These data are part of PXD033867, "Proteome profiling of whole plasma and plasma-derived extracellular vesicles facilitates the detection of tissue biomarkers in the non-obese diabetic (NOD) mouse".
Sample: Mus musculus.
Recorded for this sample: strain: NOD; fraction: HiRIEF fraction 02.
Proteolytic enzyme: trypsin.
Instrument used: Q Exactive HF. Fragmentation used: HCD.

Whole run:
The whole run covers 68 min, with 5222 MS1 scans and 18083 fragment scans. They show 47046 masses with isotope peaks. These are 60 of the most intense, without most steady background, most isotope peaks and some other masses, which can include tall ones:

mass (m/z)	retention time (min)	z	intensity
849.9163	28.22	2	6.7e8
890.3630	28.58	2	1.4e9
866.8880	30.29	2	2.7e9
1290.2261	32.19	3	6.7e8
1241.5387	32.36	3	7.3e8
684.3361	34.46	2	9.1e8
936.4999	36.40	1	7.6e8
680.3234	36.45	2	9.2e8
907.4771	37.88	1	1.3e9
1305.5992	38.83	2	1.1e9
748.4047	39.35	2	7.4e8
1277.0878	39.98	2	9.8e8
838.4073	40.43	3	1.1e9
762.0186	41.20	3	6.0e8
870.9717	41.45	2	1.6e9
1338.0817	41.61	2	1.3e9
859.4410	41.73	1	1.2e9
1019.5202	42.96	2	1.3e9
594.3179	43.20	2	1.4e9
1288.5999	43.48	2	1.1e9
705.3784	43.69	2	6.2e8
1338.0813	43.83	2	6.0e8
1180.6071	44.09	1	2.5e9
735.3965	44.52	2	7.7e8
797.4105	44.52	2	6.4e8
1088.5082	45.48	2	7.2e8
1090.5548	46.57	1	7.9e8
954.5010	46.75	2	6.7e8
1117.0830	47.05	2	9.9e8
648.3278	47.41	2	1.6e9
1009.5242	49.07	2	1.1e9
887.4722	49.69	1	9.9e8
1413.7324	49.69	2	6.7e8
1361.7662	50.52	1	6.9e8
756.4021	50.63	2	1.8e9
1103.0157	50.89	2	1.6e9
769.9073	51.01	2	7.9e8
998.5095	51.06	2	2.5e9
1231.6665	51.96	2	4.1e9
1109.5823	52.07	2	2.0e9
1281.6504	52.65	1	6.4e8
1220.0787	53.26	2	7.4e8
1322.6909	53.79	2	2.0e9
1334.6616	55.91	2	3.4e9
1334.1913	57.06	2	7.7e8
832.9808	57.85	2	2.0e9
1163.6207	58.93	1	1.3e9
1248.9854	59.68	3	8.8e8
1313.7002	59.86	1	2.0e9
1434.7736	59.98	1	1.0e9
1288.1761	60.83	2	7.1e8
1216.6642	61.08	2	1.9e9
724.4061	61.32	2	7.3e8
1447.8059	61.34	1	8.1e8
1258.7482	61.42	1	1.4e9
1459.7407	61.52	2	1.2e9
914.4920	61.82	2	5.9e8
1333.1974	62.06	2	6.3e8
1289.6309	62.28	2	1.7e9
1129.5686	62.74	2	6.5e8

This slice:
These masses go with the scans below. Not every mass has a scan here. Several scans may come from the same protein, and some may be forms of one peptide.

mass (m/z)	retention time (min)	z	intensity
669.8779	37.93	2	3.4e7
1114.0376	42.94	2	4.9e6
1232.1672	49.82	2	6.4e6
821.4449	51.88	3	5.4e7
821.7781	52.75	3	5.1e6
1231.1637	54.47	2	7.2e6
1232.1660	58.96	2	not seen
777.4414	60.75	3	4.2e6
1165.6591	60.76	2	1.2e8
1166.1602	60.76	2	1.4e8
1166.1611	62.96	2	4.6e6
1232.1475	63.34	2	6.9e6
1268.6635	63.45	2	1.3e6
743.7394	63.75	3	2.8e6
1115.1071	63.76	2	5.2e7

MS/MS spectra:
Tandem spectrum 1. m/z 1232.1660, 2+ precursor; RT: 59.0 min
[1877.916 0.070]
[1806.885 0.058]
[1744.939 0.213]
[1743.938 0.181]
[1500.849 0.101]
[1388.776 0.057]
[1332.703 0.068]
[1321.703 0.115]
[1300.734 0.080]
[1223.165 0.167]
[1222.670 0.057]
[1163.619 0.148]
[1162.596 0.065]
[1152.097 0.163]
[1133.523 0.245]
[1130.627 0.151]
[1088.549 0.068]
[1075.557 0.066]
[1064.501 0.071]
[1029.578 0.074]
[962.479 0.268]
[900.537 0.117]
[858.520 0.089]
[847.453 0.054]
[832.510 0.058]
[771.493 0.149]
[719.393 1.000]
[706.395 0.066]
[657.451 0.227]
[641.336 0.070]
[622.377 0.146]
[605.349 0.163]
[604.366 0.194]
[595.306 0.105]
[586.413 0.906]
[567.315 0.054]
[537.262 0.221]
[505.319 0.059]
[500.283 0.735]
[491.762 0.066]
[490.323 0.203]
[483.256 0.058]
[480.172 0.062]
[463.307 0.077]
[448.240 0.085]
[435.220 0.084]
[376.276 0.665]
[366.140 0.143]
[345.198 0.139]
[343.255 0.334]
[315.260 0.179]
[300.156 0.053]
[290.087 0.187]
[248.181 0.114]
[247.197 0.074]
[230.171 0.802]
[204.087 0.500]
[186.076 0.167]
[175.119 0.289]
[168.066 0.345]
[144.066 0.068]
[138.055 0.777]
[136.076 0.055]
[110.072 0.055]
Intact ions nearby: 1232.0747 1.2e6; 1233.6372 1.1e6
Ion assignments: 230.171 intact tag | 300.156 int. ADL | 315.260 a1 | 343.255 b1 | 376.276 y1 | 490.323 b2 | 586.413 y3 | 605.349 b3 | 657.451 y4 | 719.393 b4 | 771.493 y5 | 847.453 b6 | 900.537 y6 | 962.479 b7 | 1029.578 y7 | 1075.557 b8 | 1130.627 y8 | 1162.596 b9 | 1300.734 y10 | 1332.703 b11 | 1500.849 y12 | 1743.938 y15 | 1744.939 y15 iso1
Best candidate: [TMT6plex]-IFN[Deamidated]NGADLSGITEENAPLK[TMT6plex] at M+1 [strong, 90%]
Protein: Alpha-1-antitrypsin 1-2 (Serpina1b, P22599) (or a close relative)

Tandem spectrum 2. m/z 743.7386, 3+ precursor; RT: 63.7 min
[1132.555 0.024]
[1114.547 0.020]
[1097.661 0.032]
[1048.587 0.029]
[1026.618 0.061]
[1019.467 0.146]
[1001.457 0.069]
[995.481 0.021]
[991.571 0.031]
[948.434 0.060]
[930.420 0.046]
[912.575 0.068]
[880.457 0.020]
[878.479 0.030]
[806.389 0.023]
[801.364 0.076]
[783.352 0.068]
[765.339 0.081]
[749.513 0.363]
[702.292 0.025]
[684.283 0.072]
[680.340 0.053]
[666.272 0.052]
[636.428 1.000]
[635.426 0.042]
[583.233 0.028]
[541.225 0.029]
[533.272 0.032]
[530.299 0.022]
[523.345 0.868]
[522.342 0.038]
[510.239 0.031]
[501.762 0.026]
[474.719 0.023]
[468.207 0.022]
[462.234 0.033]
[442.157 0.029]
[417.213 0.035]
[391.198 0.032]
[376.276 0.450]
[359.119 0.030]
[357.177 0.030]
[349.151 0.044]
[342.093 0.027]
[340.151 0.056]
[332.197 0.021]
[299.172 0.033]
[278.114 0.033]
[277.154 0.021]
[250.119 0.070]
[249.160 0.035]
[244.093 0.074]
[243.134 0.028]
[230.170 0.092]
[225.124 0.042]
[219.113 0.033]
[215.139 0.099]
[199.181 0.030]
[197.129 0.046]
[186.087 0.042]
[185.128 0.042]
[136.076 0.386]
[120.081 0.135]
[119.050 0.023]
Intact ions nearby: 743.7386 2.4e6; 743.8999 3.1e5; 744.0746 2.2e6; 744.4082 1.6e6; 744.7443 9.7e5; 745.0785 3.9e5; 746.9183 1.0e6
Ion assignments: 120.081 F immonium | 136.076 Y immonium | 185.128 int. AL | 186.087 int. AN | 215.139 a2 | 219.113 int. FA | 225.124 b2-18 | 230.170 intact tag | 243.134 b2 | 244.093 int. DQ | 249.160 int. YI-28 | 250.119 int. NY-28 | 277.154 int. YI | 278.114 int. NY | 299.172 int. LAN | 332.197 int. FAL | 340.151 b3-18 | 349.151 int. ANY | 357.177 int. LDQ | 359.119 int. DQD | 376.276 y1 | 391.198 int. NYI | 462.234 int. LANY | 468.207 b4-18 | 523.345 y2 | 583.233 b5-18 | 636.428 y3 | 684.283 b6-18 | 702.292 b6 | 749.513 y4 | 783.352 b7-18 | 801.364 b7 | 912.575 y5 | 930.420 b8-18 | 948.434 b8 | 1001.457 b9-18 | 1019.467 b9 | 1026.618 y6 | 1097.661 y7 | 1114.547 b10-18 | 1132.555 b10
Best candidate: ELDQDTVFALANYILFK[TMT6plex] [very strong, 99%]
Protein: Alpha-1-antitrypsin 1-2 (Serpina1b, P22599)

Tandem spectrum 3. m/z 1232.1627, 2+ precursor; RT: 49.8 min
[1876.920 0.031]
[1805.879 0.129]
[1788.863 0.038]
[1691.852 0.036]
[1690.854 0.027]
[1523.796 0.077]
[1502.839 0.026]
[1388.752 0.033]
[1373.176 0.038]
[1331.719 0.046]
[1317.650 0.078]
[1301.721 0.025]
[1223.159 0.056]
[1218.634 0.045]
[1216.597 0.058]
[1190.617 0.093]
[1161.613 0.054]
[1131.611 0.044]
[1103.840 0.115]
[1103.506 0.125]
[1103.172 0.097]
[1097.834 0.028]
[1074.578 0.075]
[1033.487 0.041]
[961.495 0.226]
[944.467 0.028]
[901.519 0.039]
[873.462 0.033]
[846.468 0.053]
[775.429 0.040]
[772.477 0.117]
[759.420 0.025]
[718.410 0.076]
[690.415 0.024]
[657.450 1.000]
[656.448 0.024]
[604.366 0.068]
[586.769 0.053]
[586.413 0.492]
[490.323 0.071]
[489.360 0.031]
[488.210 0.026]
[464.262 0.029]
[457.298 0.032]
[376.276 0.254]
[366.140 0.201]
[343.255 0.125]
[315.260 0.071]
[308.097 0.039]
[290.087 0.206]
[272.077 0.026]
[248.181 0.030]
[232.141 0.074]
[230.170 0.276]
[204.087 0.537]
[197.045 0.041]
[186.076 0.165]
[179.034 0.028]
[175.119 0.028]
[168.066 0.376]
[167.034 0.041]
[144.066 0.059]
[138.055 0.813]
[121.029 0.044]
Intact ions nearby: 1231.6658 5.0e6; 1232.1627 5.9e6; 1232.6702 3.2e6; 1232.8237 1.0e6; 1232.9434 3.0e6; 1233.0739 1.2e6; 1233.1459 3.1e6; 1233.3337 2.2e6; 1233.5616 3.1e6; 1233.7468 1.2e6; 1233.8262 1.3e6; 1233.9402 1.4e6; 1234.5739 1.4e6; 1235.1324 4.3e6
Ion assignments: 230.170 intact tag | 315.260 a1 | 343.255 b1 | 376.276 y1 | 489.360 y2 | 490.323 b2 | 586.413 y3 | 604.366 b3 | 657.450 y4 | 690.415 a4 | 718.410 b4 | 772.477 y5 | 775.429 b5 | 846.468 b6 | 901.519 y6 | 944.467 b7-17 | 961.495 b7 | 1074.578 b8 | 1131.611 y8 | 1161.613 b9 | 1218.634 b10 | 1223.159 prec-17^2 | 1301.721 y10 | 1331.719 b11 | 1388.752 y11 | 1690.854 b14 | 1691.852 b14 iso1 | 1788.863 b15-17 | 1805.879 b15 | 1876.920 b16
Best candidate: [TMT6plex]-IFNNGADLSGITEEN[Deamidated]APLK[TMT6plex] at M+1 [strong, 90%]
Protein: Alpha-1-antitrypsin 1-2 (Serpina1b, P22599) (or a close relative)

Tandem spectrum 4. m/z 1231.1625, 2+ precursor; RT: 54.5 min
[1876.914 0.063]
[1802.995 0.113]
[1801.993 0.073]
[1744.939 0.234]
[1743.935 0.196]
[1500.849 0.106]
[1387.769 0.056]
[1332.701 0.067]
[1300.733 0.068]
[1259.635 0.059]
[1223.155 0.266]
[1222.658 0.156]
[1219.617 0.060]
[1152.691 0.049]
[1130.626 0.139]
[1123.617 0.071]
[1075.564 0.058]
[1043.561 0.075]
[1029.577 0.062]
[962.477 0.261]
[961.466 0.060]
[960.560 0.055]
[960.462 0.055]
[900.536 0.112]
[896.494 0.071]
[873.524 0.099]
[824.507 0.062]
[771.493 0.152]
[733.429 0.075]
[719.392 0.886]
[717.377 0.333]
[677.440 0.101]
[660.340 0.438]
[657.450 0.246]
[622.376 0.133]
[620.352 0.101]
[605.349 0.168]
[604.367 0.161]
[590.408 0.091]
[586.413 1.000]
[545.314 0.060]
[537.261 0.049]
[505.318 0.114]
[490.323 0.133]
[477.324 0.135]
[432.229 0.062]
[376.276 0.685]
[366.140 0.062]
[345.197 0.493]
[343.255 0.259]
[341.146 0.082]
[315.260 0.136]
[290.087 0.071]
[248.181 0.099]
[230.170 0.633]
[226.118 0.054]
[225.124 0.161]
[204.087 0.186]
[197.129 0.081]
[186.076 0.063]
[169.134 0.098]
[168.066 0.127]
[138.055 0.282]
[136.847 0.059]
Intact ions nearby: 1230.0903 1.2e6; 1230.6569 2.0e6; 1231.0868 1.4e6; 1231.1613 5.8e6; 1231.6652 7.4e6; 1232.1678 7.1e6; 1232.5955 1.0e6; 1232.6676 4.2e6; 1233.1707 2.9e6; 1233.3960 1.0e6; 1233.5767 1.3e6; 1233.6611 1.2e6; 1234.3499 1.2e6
Ion assignments: 230.170 intact tag | 315.260 a1 | 343.255 b1 | 376.276 y1 | 490.323 b2 | 586.413 y3 | 604.367 b3 | 657.450 y4 | 771.493 y5 | 900.536 y6 | 1029.577 y7 | 1130.626 y8 | 1222.658 prec-17^2 | 1223.155 prec-17^2 iso1 | 1300.733 y10 | 1387.769 y11 | 1500.849 y12 | 1743.935 y15 | 1744.939 y15 iso1
Best candidate: [TMT6plex]-IFNNGADLSGITEENAPLK[TMT6plex] [strong, 90%]
Protein: Alpha-1-antitrypsin 1-2 (Serpina1b, P22599) (or a close relative)

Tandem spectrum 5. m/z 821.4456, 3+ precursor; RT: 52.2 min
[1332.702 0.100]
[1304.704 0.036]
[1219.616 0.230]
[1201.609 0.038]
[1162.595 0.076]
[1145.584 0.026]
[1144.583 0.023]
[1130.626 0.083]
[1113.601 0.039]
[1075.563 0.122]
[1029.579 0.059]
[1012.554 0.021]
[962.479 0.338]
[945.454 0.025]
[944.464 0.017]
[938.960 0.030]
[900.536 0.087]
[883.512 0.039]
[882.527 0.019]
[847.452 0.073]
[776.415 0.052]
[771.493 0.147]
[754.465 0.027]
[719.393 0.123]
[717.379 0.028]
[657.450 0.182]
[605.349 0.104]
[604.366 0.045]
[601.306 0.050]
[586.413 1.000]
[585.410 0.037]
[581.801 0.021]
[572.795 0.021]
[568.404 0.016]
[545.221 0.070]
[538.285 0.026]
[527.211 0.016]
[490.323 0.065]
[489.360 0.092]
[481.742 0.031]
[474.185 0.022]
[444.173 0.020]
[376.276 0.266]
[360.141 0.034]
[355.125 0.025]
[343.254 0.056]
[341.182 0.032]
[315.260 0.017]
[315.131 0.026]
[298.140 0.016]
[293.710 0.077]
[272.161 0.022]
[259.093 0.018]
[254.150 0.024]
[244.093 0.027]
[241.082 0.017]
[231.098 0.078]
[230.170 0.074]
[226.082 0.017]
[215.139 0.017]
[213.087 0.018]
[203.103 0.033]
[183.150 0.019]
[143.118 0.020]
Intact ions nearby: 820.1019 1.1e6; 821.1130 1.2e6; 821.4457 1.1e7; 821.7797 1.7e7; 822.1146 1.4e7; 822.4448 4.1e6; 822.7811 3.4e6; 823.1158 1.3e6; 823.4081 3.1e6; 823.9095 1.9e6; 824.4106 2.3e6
Against scan 4, this peptide measures about 1.00 Da heavier. Recurring here: scan 4's b3, y1, y3, y4, y5, y6, y7 and y8.
Ion assignments: 203.103 int. TE-28 | 213.087 int. TE-18 | 215.139 int. IT | 226.082 int. EN-18 | 230.170 intact tag | 231.098 int. TE | 241.082 int. EE-18 | 244.093 int. EN | 254.150 int. GIT-18 | 259.093 int. EE | 272.161 int. GIT | 293.710 y3^2 | 315.131 int. ENA | 315.260 a1 | 343.254 b1 | 360.141 int. TEE | 376.276 y1 | 444.173 int. EENA | 474.185 int. TEEN | 489.360 y2 | 490.323 b2 | 568.404 y3-18 | 586.413 y3 | 604.366 b3 | 657.450 y4 | 719.393 b4 | 754.465 y5-17 | 771.493 y5 | 776.415 b5 | 847.452 b6 | 882.527 y6-18 | 883.512 y6-17 | 900.536 y6 | 944.464 b7-18 | 945.454 b7-17 | 962.479 b7 | 1012.554 y7-17 | 1029.579 y7 | 1075.563 b8 | 1113.601 y8-17 | 1130.626 y8 | 1144.583 b9-18 | 1145.584 b9-18 iso1 | 1162.595 b9 | 1201.609 b10-18 | 1219.616 b10 | 1304.704 a11 | 1332.702 b11
Best candidate: [TMT6plex]-IFNN[Deamidated]GADLSGITEENAPLK[TMT6plex] [strong, 85%]; [TMT6plex]-IFN[Deamidated]NGADLSGITEENAPLK[TMT6plex] [very weak, 10%]
These differ only in where the modification sits.
Protein: Alpha-1-antitrypsin 1-2 (Serpina1b, P22599) (or a close relative)

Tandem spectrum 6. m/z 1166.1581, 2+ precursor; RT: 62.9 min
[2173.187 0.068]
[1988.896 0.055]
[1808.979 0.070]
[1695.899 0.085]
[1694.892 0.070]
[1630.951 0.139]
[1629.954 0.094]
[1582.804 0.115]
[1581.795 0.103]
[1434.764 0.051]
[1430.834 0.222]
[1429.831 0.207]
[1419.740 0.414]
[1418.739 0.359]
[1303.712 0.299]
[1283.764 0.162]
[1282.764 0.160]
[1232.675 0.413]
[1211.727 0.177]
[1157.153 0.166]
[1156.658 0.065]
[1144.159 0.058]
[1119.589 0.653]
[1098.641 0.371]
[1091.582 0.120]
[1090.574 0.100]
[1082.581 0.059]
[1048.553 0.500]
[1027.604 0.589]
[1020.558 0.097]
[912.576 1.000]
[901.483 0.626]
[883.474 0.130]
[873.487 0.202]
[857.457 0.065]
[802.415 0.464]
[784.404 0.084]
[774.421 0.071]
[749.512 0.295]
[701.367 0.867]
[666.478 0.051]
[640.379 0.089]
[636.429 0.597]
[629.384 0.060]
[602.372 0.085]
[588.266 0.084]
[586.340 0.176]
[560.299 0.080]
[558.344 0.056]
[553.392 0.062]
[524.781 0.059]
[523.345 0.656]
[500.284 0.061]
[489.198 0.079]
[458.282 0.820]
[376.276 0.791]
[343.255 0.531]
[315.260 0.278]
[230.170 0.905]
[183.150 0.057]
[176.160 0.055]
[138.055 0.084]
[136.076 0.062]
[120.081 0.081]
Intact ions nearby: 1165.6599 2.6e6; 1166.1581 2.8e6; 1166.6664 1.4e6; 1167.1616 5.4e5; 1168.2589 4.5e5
Ion assignments: 120.081 F immonium | 136.076 Y immonium | 230.170 intact tag | 315.260 a1 | 343.255 b1 | 376.276 y1 | 458.282 b2 | 523.345 y2 | 558.344 a3 | 586.340 b3 | 636.429 y3 | 701.367 b4 | 749.512 y4 | 774.421 a5 | 784.404 b5-18 | 802.415 b5 | 873.487 a6 | 883.474 b6-18 | 901.483 b6 | 912.576 y5 | 1020.558 a7 | 1027.604 y6 | 1048.553 b7 | 1098.641 y7 | 1119.589 b8 | 1156.658 prec-18^2 | 1157.153 prec-17^2 | 1211.727 y8 | 1232.675 b9 | 1282.764 y9 | 1283.764 y9 iso1 | 1303.712 b10 | 1418.739 b11 | 1419.740 b11 iso1 | 1429.831 y10 | 1430.834 y10 iso1 | 1581.795 b12 | 1582.804 b12 iso1 | 1629.954 y12 | 1630.951 y12 iso1 | 1694.892 b13 | 1695.899 b13 iso1
Best candidate: [TMT6plex]-LDQDTVFALAN[Deamidated]YILFK[TMT6plex] at M+1 [strong, 90%]
Protein: Alpha-1-antitrypsin 1-2 (Serpina1b, P22599) (or a close relative)

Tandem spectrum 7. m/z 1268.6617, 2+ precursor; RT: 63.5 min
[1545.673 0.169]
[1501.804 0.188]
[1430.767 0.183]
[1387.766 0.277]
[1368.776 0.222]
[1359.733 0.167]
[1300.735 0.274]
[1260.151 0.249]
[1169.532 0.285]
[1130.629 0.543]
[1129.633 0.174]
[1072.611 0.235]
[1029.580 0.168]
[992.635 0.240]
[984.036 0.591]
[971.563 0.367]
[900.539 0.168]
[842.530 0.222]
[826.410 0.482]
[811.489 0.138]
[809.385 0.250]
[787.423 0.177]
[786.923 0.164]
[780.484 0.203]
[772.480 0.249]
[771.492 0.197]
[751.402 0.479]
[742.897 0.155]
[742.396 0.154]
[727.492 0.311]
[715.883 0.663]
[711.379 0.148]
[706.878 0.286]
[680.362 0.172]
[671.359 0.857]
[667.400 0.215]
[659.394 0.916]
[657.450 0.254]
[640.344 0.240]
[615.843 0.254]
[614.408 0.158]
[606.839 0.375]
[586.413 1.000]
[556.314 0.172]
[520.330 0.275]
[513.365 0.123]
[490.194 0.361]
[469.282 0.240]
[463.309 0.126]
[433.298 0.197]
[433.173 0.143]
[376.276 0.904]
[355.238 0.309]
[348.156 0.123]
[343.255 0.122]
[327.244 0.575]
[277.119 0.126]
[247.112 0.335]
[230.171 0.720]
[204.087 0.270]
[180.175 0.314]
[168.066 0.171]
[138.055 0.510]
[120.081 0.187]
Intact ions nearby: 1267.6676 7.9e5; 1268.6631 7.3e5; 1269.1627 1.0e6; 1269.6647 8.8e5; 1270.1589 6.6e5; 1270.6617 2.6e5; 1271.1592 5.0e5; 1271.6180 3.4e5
Ion assignments: 120.081 F immonium | 230.171 intact tag | 247.112 y2 | 513.365 b3 | 586.413 a4 | 614.408 b4 | 727.492 b5 | 842.530 b6 | 971.563 b7 | 1072.611 b8 | 1129.633 b9 | 1260.151 prec-17^2 | 1359.733 b11 | 1430.767 b12 | 1501.804 b13
Best candidate: [TMT6plex]-AVLTIDETGTEAAAATVFEAVPM [strong, 90%]
Protein: Alpha-1-antitrypsin 1-2 (Serpina1b, P22599)

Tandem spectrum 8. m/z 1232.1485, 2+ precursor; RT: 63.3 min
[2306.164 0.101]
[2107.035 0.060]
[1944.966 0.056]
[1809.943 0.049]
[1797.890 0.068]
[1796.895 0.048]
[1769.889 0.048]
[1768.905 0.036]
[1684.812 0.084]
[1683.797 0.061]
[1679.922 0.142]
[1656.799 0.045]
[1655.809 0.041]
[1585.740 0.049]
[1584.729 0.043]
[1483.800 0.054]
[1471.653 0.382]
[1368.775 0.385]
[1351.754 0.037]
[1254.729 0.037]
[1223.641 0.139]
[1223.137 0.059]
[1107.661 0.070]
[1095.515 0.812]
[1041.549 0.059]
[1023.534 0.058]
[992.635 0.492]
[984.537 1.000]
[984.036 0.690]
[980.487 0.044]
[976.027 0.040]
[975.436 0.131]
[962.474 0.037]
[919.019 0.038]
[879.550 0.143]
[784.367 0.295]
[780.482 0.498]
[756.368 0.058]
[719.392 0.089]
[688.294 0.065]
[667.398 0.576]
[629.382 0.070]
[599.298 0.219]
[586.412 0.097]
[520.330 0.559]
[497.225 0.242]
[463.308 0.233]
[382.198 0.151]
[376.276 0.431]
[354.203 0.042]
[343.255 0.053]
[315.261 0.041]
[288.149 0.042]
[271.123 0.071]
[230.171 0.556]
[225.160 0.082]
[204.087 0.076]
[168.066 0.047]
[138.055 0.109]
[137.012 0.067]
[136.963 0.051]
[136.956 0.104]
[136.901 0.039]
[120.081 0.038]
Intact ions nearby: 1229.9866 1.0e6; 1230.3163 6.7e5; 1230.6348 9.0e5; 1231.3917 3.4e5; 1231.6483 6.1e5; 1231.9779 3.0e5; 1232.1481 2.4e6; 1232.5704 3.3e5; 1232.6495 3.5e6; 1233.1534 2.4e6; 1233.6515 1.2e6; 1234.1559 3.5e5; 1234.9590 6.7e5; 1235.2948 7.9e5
Ion assignments: -
Best candidate: unassigned

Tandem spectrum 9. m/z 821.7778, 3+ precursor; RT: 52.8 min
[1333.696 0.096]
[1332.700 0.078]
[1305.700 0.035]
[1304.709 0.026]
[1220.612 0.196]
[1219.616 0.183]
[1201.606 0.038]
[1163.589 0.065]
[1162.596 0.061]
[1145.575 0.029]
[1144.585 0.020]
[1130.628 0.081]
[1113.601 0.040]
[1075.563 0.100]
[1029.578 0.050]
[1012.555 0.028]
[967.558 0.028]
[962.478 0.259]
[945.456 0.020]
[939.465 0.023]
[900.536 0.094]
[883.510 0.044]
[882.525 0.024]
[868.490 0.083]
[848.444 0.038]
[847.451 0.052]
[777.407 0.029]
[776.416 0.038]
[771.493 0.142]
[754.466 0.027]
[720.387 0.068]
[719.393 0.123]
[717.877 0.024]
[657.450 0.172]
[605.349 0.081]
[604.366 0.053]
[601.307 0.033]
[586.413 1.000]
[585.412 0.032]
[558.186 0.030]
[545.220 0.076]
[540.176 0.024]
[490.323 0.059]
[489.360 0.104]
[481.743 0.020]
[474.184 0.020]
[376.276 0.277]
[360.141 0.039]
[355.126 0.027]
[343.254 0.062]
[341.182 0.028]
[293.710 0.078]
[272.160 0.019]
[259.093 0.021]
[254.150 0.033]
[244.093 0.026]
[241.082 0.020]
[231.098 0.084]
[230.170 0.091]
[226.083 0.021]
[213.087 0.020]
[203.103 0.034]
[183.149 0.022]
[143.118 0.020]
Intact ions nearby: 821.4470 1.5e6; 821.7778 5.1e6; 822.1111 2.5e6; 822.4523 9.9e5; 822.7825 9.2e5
Ion assignments: 203.103 int. TE-28 | 213.087 int. TE-18 | 226.083 int. EN-18 | 230.170 intact tag | 231.098 int. TE | 241.082 int. EE-18 | 244.093 int. EN | 254.150 int. GIT-18 | 259.093 int. EE | 272.160 int. GIT | 293.710 y3^2 | 343.254 b1 | 360.141 int. TEE | 376.276 y1 | 474.184 int. TEEN | 489.360 y2 | 490.323 b2 | 586.413 y3 | 605.349 b3 | 657.450 y4 | 719.393 b4 | 754.466 y5-17 | 771.493 y5 | 776.416 b5 | 847.451 b6 | 882.525 y6-18 | 883.510 y6-17 | 900.536 y6 | 945.456 b7-17 | 962.478 b7 | 1012.555 y7-17 | 1029.578 y7 | 1075.563 b8 | 1113.601 y8-17 | 1130.628 y8 | 1144.585 b9-18 | 1145.575 b9-17 | 1162.596 b9 | 1201.606 b10-18 | 1219.616 b10 | 1220.612 b10 iso1 | 1304.709 a11 | 1332.700 b11 | 1333.696 b11 iso1
Best candidate: [TMT6plex]-IFN[Deamidated]NGADLSGITEENAPLK[TMT6plex] at M+1 [strong, 90%]
Protein: Alpha-1-antitrypsin 1-2 (Serpina1b, P22599) (or a close relative)

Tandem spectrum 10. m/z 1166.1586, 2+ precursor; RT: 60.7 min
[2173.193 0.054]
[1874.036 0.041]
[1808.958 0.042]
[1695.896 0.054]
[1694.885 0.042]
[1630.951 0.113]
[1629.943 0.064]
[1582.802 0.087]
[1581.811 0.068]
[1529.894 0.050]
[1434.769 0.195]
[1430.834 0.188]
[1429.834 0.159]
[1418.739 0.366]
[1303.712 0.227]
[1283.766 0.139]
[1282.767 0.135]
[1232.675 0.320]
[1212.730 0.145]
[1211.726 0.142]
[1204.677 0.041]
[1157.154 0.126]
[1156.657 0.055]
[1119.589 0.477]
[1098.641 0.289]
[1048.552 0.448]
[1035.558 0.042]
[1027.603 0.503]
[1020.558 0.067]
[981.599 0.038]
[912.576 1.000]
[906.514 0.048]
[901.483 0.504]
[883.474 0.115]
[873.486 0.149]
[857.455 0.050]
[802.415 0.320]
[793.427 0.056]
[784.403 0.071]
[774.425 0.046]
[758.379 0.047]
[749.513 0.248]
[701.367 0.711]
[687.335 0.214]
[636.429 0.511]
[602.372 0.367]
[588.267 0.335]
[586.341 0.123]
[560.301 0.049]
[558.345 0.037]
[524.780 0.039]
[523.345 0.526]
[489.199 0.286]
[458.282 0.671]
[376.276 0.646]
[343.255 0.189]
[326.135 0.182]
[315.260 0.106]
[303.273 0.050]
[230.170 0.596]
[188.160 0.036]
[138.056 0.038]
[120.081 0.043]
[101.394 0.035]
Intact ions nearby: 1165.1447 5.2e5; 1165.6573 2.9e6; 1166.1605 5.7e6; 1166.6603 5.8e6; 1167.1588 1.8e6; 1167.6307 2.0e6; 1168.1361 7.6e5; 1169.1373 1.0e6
Ion assignments: 120.081 F immonium | 230.170 intact tag | 315.260 a1 | 343.255 b1 | 376.276 y1 | 458.282 b2 | 523.345 y2 | 558.345 a3 | 586.341 b3 | 636.429 y3 | 701.367 b4 | 749.513 y4 | 774.425 a5 | 784.403 b5-18 | 802.415 b5 | 873.486 a6 | 883.474 b6-18 | 901.483 b6 | 912.576 y5 | 1020.558 a7 | 1027.603 y6 | 1048.552 b7 | 1098.641 y7 | 1119.589 b8 | 1156.657 prec-18^2 | 1157.154 prec-17^2 | 1204.677 a9 | 1211.726 y8 | 1212.730 y8 iso1 | 1232.675 b9 | 1282.767 y9 | 1283.766 y9 iso1 | 1303.712 b10 | 1418.739 b11 | 1429.834 y10 | 1430.834 y10 iso1 | 1581.811 b12 | 1582.802 b12 iso1 | 1629.943 y12 | 1630.951 y12 iso1 | 1694.885 b13 | 1695.896 b13 iso1
Best candidate: [TMT6plex]-LDQDTVFALAN[Deamidated]YILFK[TMT6plex] at M+1 [strong, 90%]
Protein: Alpha-1-antitrypsin 1-2 (Serpina1b, P22599) (or a close relative)

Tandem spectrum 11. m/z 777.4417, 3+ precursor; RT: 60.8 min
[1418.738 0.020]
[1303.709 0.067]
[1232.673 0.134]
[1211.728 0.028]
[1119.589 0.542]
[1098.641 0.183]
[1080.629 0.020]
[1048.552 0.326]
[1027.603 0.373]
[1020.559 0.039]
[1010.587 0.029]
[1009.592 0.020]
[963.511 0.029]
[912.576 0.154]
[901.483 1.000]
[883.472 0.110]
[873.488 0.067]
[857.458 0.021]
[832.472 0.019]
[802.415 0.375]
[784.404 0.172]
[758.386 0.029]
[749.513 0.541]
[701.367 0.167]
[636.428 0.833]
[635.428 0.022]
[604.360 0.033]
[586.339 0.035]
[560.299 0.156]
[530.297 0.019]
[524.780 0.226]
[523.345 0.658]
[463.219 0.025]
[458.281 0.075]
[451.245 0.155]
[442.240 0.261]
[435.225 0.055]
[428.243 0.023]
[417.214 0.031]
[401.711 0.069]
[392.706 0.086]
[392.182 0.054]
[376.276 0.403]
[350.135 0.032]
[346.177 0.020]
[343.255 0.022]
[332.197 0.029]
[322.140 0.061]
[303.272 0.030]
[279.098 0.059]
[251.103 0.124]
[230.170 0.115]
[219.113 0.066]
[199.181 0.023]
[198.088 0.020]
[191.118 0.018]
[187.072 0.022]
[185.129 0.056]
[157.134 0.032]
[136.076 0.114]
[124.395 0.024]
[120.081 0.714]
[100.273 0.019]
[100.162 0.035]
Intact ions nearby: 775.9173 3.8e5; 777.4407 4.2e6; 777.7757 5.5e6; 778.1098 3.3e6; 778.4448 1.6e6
Compared with scan 2, the neutral mass is about 101.11 Da heavier. The peaks in common include that scan's y1, y2, y3, y4 and y5.
Ion assignments: 120.081 F immonium | 136.076 Y immonium | 157.134 int. AL-28 | 185.129 int. AL | 187.072 int. AN[Deamidated] | 191.118 int. FA-28 | 219.113 int. FA | 230.170 intact tag | 251.103 int. N[Deamidated]Y-28 | 279.098 int. N[Deamidated]Y | 332.197 int. FAL | 343.255 b1 | 350.135 int. AN[Deamidated]Y | 376.276 y1 | 392.182 int. N[Deamidated]YI | 458.281 b2 | 463.219 int. DTVF | 523.345 y2 | 586.339 b3 | 636.428 y3 | 701.367 b4 | 749.513 y4 | 784.404 b5-18 | 802.415 b5 | 873.488 a6 | 883.472 b6-18 | 901.483 b6 | 912.576 y5 | 1020.559 a7 | 1027.603 y6 | 1048.552 b7 | 1098.641 y7 | 1119.589 b8 | 1211.728 y8 | 1232.673 b9 | 1303.709 b10 | 1418.738 b11
Best candidate: [TMT6plex]-LDQDTVFALAN[Deamidated]YILFK[TMT6plex] [very strong, 99%]
Protein: Alpha-1-antitrypsin 1-2 (Serpina1b, P22599) (or a close relative)

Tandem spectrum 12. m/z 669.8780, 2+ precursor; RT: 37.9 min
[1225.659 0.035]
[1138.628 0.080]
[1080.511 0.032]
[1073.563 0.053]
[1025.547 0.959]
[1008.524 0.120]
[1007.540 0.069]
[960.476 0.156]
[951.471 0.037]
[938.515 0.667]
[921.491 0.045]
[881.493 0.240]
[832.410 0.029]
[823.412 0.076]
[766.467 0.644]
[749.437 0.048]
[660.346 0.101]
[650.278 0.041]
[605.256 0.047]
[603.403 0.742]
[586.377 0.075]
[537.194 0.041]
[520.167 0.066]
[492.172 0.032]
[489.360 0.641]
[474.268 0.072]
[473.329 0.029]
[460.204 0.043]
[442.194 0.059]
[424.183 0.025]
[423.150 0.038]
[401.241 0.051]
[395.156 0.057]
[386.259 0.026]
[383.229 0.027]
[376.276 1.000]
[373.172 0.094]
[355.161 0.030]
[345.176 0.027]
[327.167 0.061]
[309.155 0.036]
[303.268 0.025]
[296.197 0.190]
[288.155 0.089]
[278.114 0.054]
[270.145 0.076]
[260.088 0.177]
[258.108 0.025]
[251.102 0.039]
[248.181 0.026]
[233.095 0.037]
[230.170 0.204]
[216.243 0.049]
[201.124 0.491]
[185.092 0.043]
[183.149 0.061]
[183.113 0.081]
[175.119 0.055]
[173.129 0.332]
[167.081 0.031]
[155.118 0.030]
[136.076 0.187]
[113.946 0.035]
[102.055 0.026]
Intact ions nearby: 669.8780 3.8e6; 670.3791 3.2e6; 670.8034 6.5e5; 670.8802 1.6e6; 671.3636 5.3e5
Ion assignments: 136.076 Y immonium | 173.129 a2 | 183.113 b2-18 | 201.124 b2 | 230.170 intact tag | 260.088 int. SGD | 270.145 int. SIS-18 | 278.114 int. YN | 288.155 int. SIS | 296.197 b3-18 | 345.176 int. SISG | 373.172 int. ISGD | 376.276 y1 | 383.229 b4-18 | 401.241 b4 | 423.150 int. SGDY | 489.360 y2 | 586.377 y3-17 | 603.403 y3 | 749.437 y4-17 | 766.467 y4 | 881.493 y5 | 921.491 y6-17 | 938.515 y6 | 1007.540 y7-18 | 1008.524 y7-17 | 1025.547 y7 | 1138.628 y8 | 1225.659 y9
Best candidate: LSISGDYNLK[TMT6plex] [very strong, 99%]
Protein: Alpha-1-antitrypsin 1-2 (Serpina1b, P22599)

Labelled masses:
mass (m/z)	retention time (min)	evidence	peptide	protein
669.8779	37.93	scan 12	LSISGDYNLK[TMT6plex]	Serpina1b
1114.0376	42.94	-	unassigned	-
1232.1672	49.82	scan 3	[TMT6plex]-IFNNGADLSGITEEN[Deamidated]APLK[TMT6plex] at M+1	Serpina1b (or a close relative)
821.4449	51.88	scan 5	[TMT6plex]-IFNN[Deamidated]GADLSGITEENAPLK[TMT6plex] (site uncertain)	Serpina1b (or a close relative)
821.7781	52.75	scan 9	[TMT6plex]-IFN[Deamidated]NGADLSGITEENAPLK[TMT6plex] at M+1	Serpina1b (or a close relative)
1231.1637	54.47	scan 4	[TMT6plex]-IFNNGADLSGITEENAPLK[TMT6plex]	Serpina1b (or a close relative)
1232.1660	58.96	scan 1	[TMT6plex]-IFN[Deamidated]NGADLSGITEENAPLK[TMT6plex] at M+1	Serpina1b (or a close relative)
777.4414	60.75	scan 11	[TMT6plex]-LDQDTVFALAN[Deamidated]YILFK[TMT6plex]	Serpina1b (or a close relative)
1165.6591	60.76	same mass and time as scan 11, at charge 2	[TMT6plex]-LDQDTVFALAN[Deamidated]YILFK[TMT6plex]	Serpina1b (or a close relative)
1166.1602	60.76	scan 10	[TMT6plex]-LDQDTVFALAN[Deamidated]YILFK[TMT6plex] at M+1	Serpina1b (or a close relative)
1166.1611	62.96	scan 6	[TMT6plex]-LDQDTVFALAN[Deamidated]YILFK[TMT6plex] at M+1	Serpina1b (or a close relative)
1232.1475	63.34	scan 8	unassigned	-
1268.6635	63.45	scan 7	[TMT6plex]-AVLTIDETGTEAAAATVFEAVPM	Serpina1b
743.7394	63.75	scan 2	ELDQDTVFALANYILFK[TMT6plex]	Serpina1b
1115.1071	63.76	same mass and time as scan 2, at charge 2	ELDQDTVFALANYILFK[TMT6plex]	Serpina1b

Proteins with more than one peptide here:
- Scans 1, 2, 3, 4, 5, 6, 7, 9, 10, 11 and 12: 5 peptides of Alpha-1-antitrypsin 1-2 (Serpina1b, P22599). These scans cover residues 193-209, 309-318, 329-347 and 355-377 of its 413 residues. 2 of the peptides could also come from a close relative.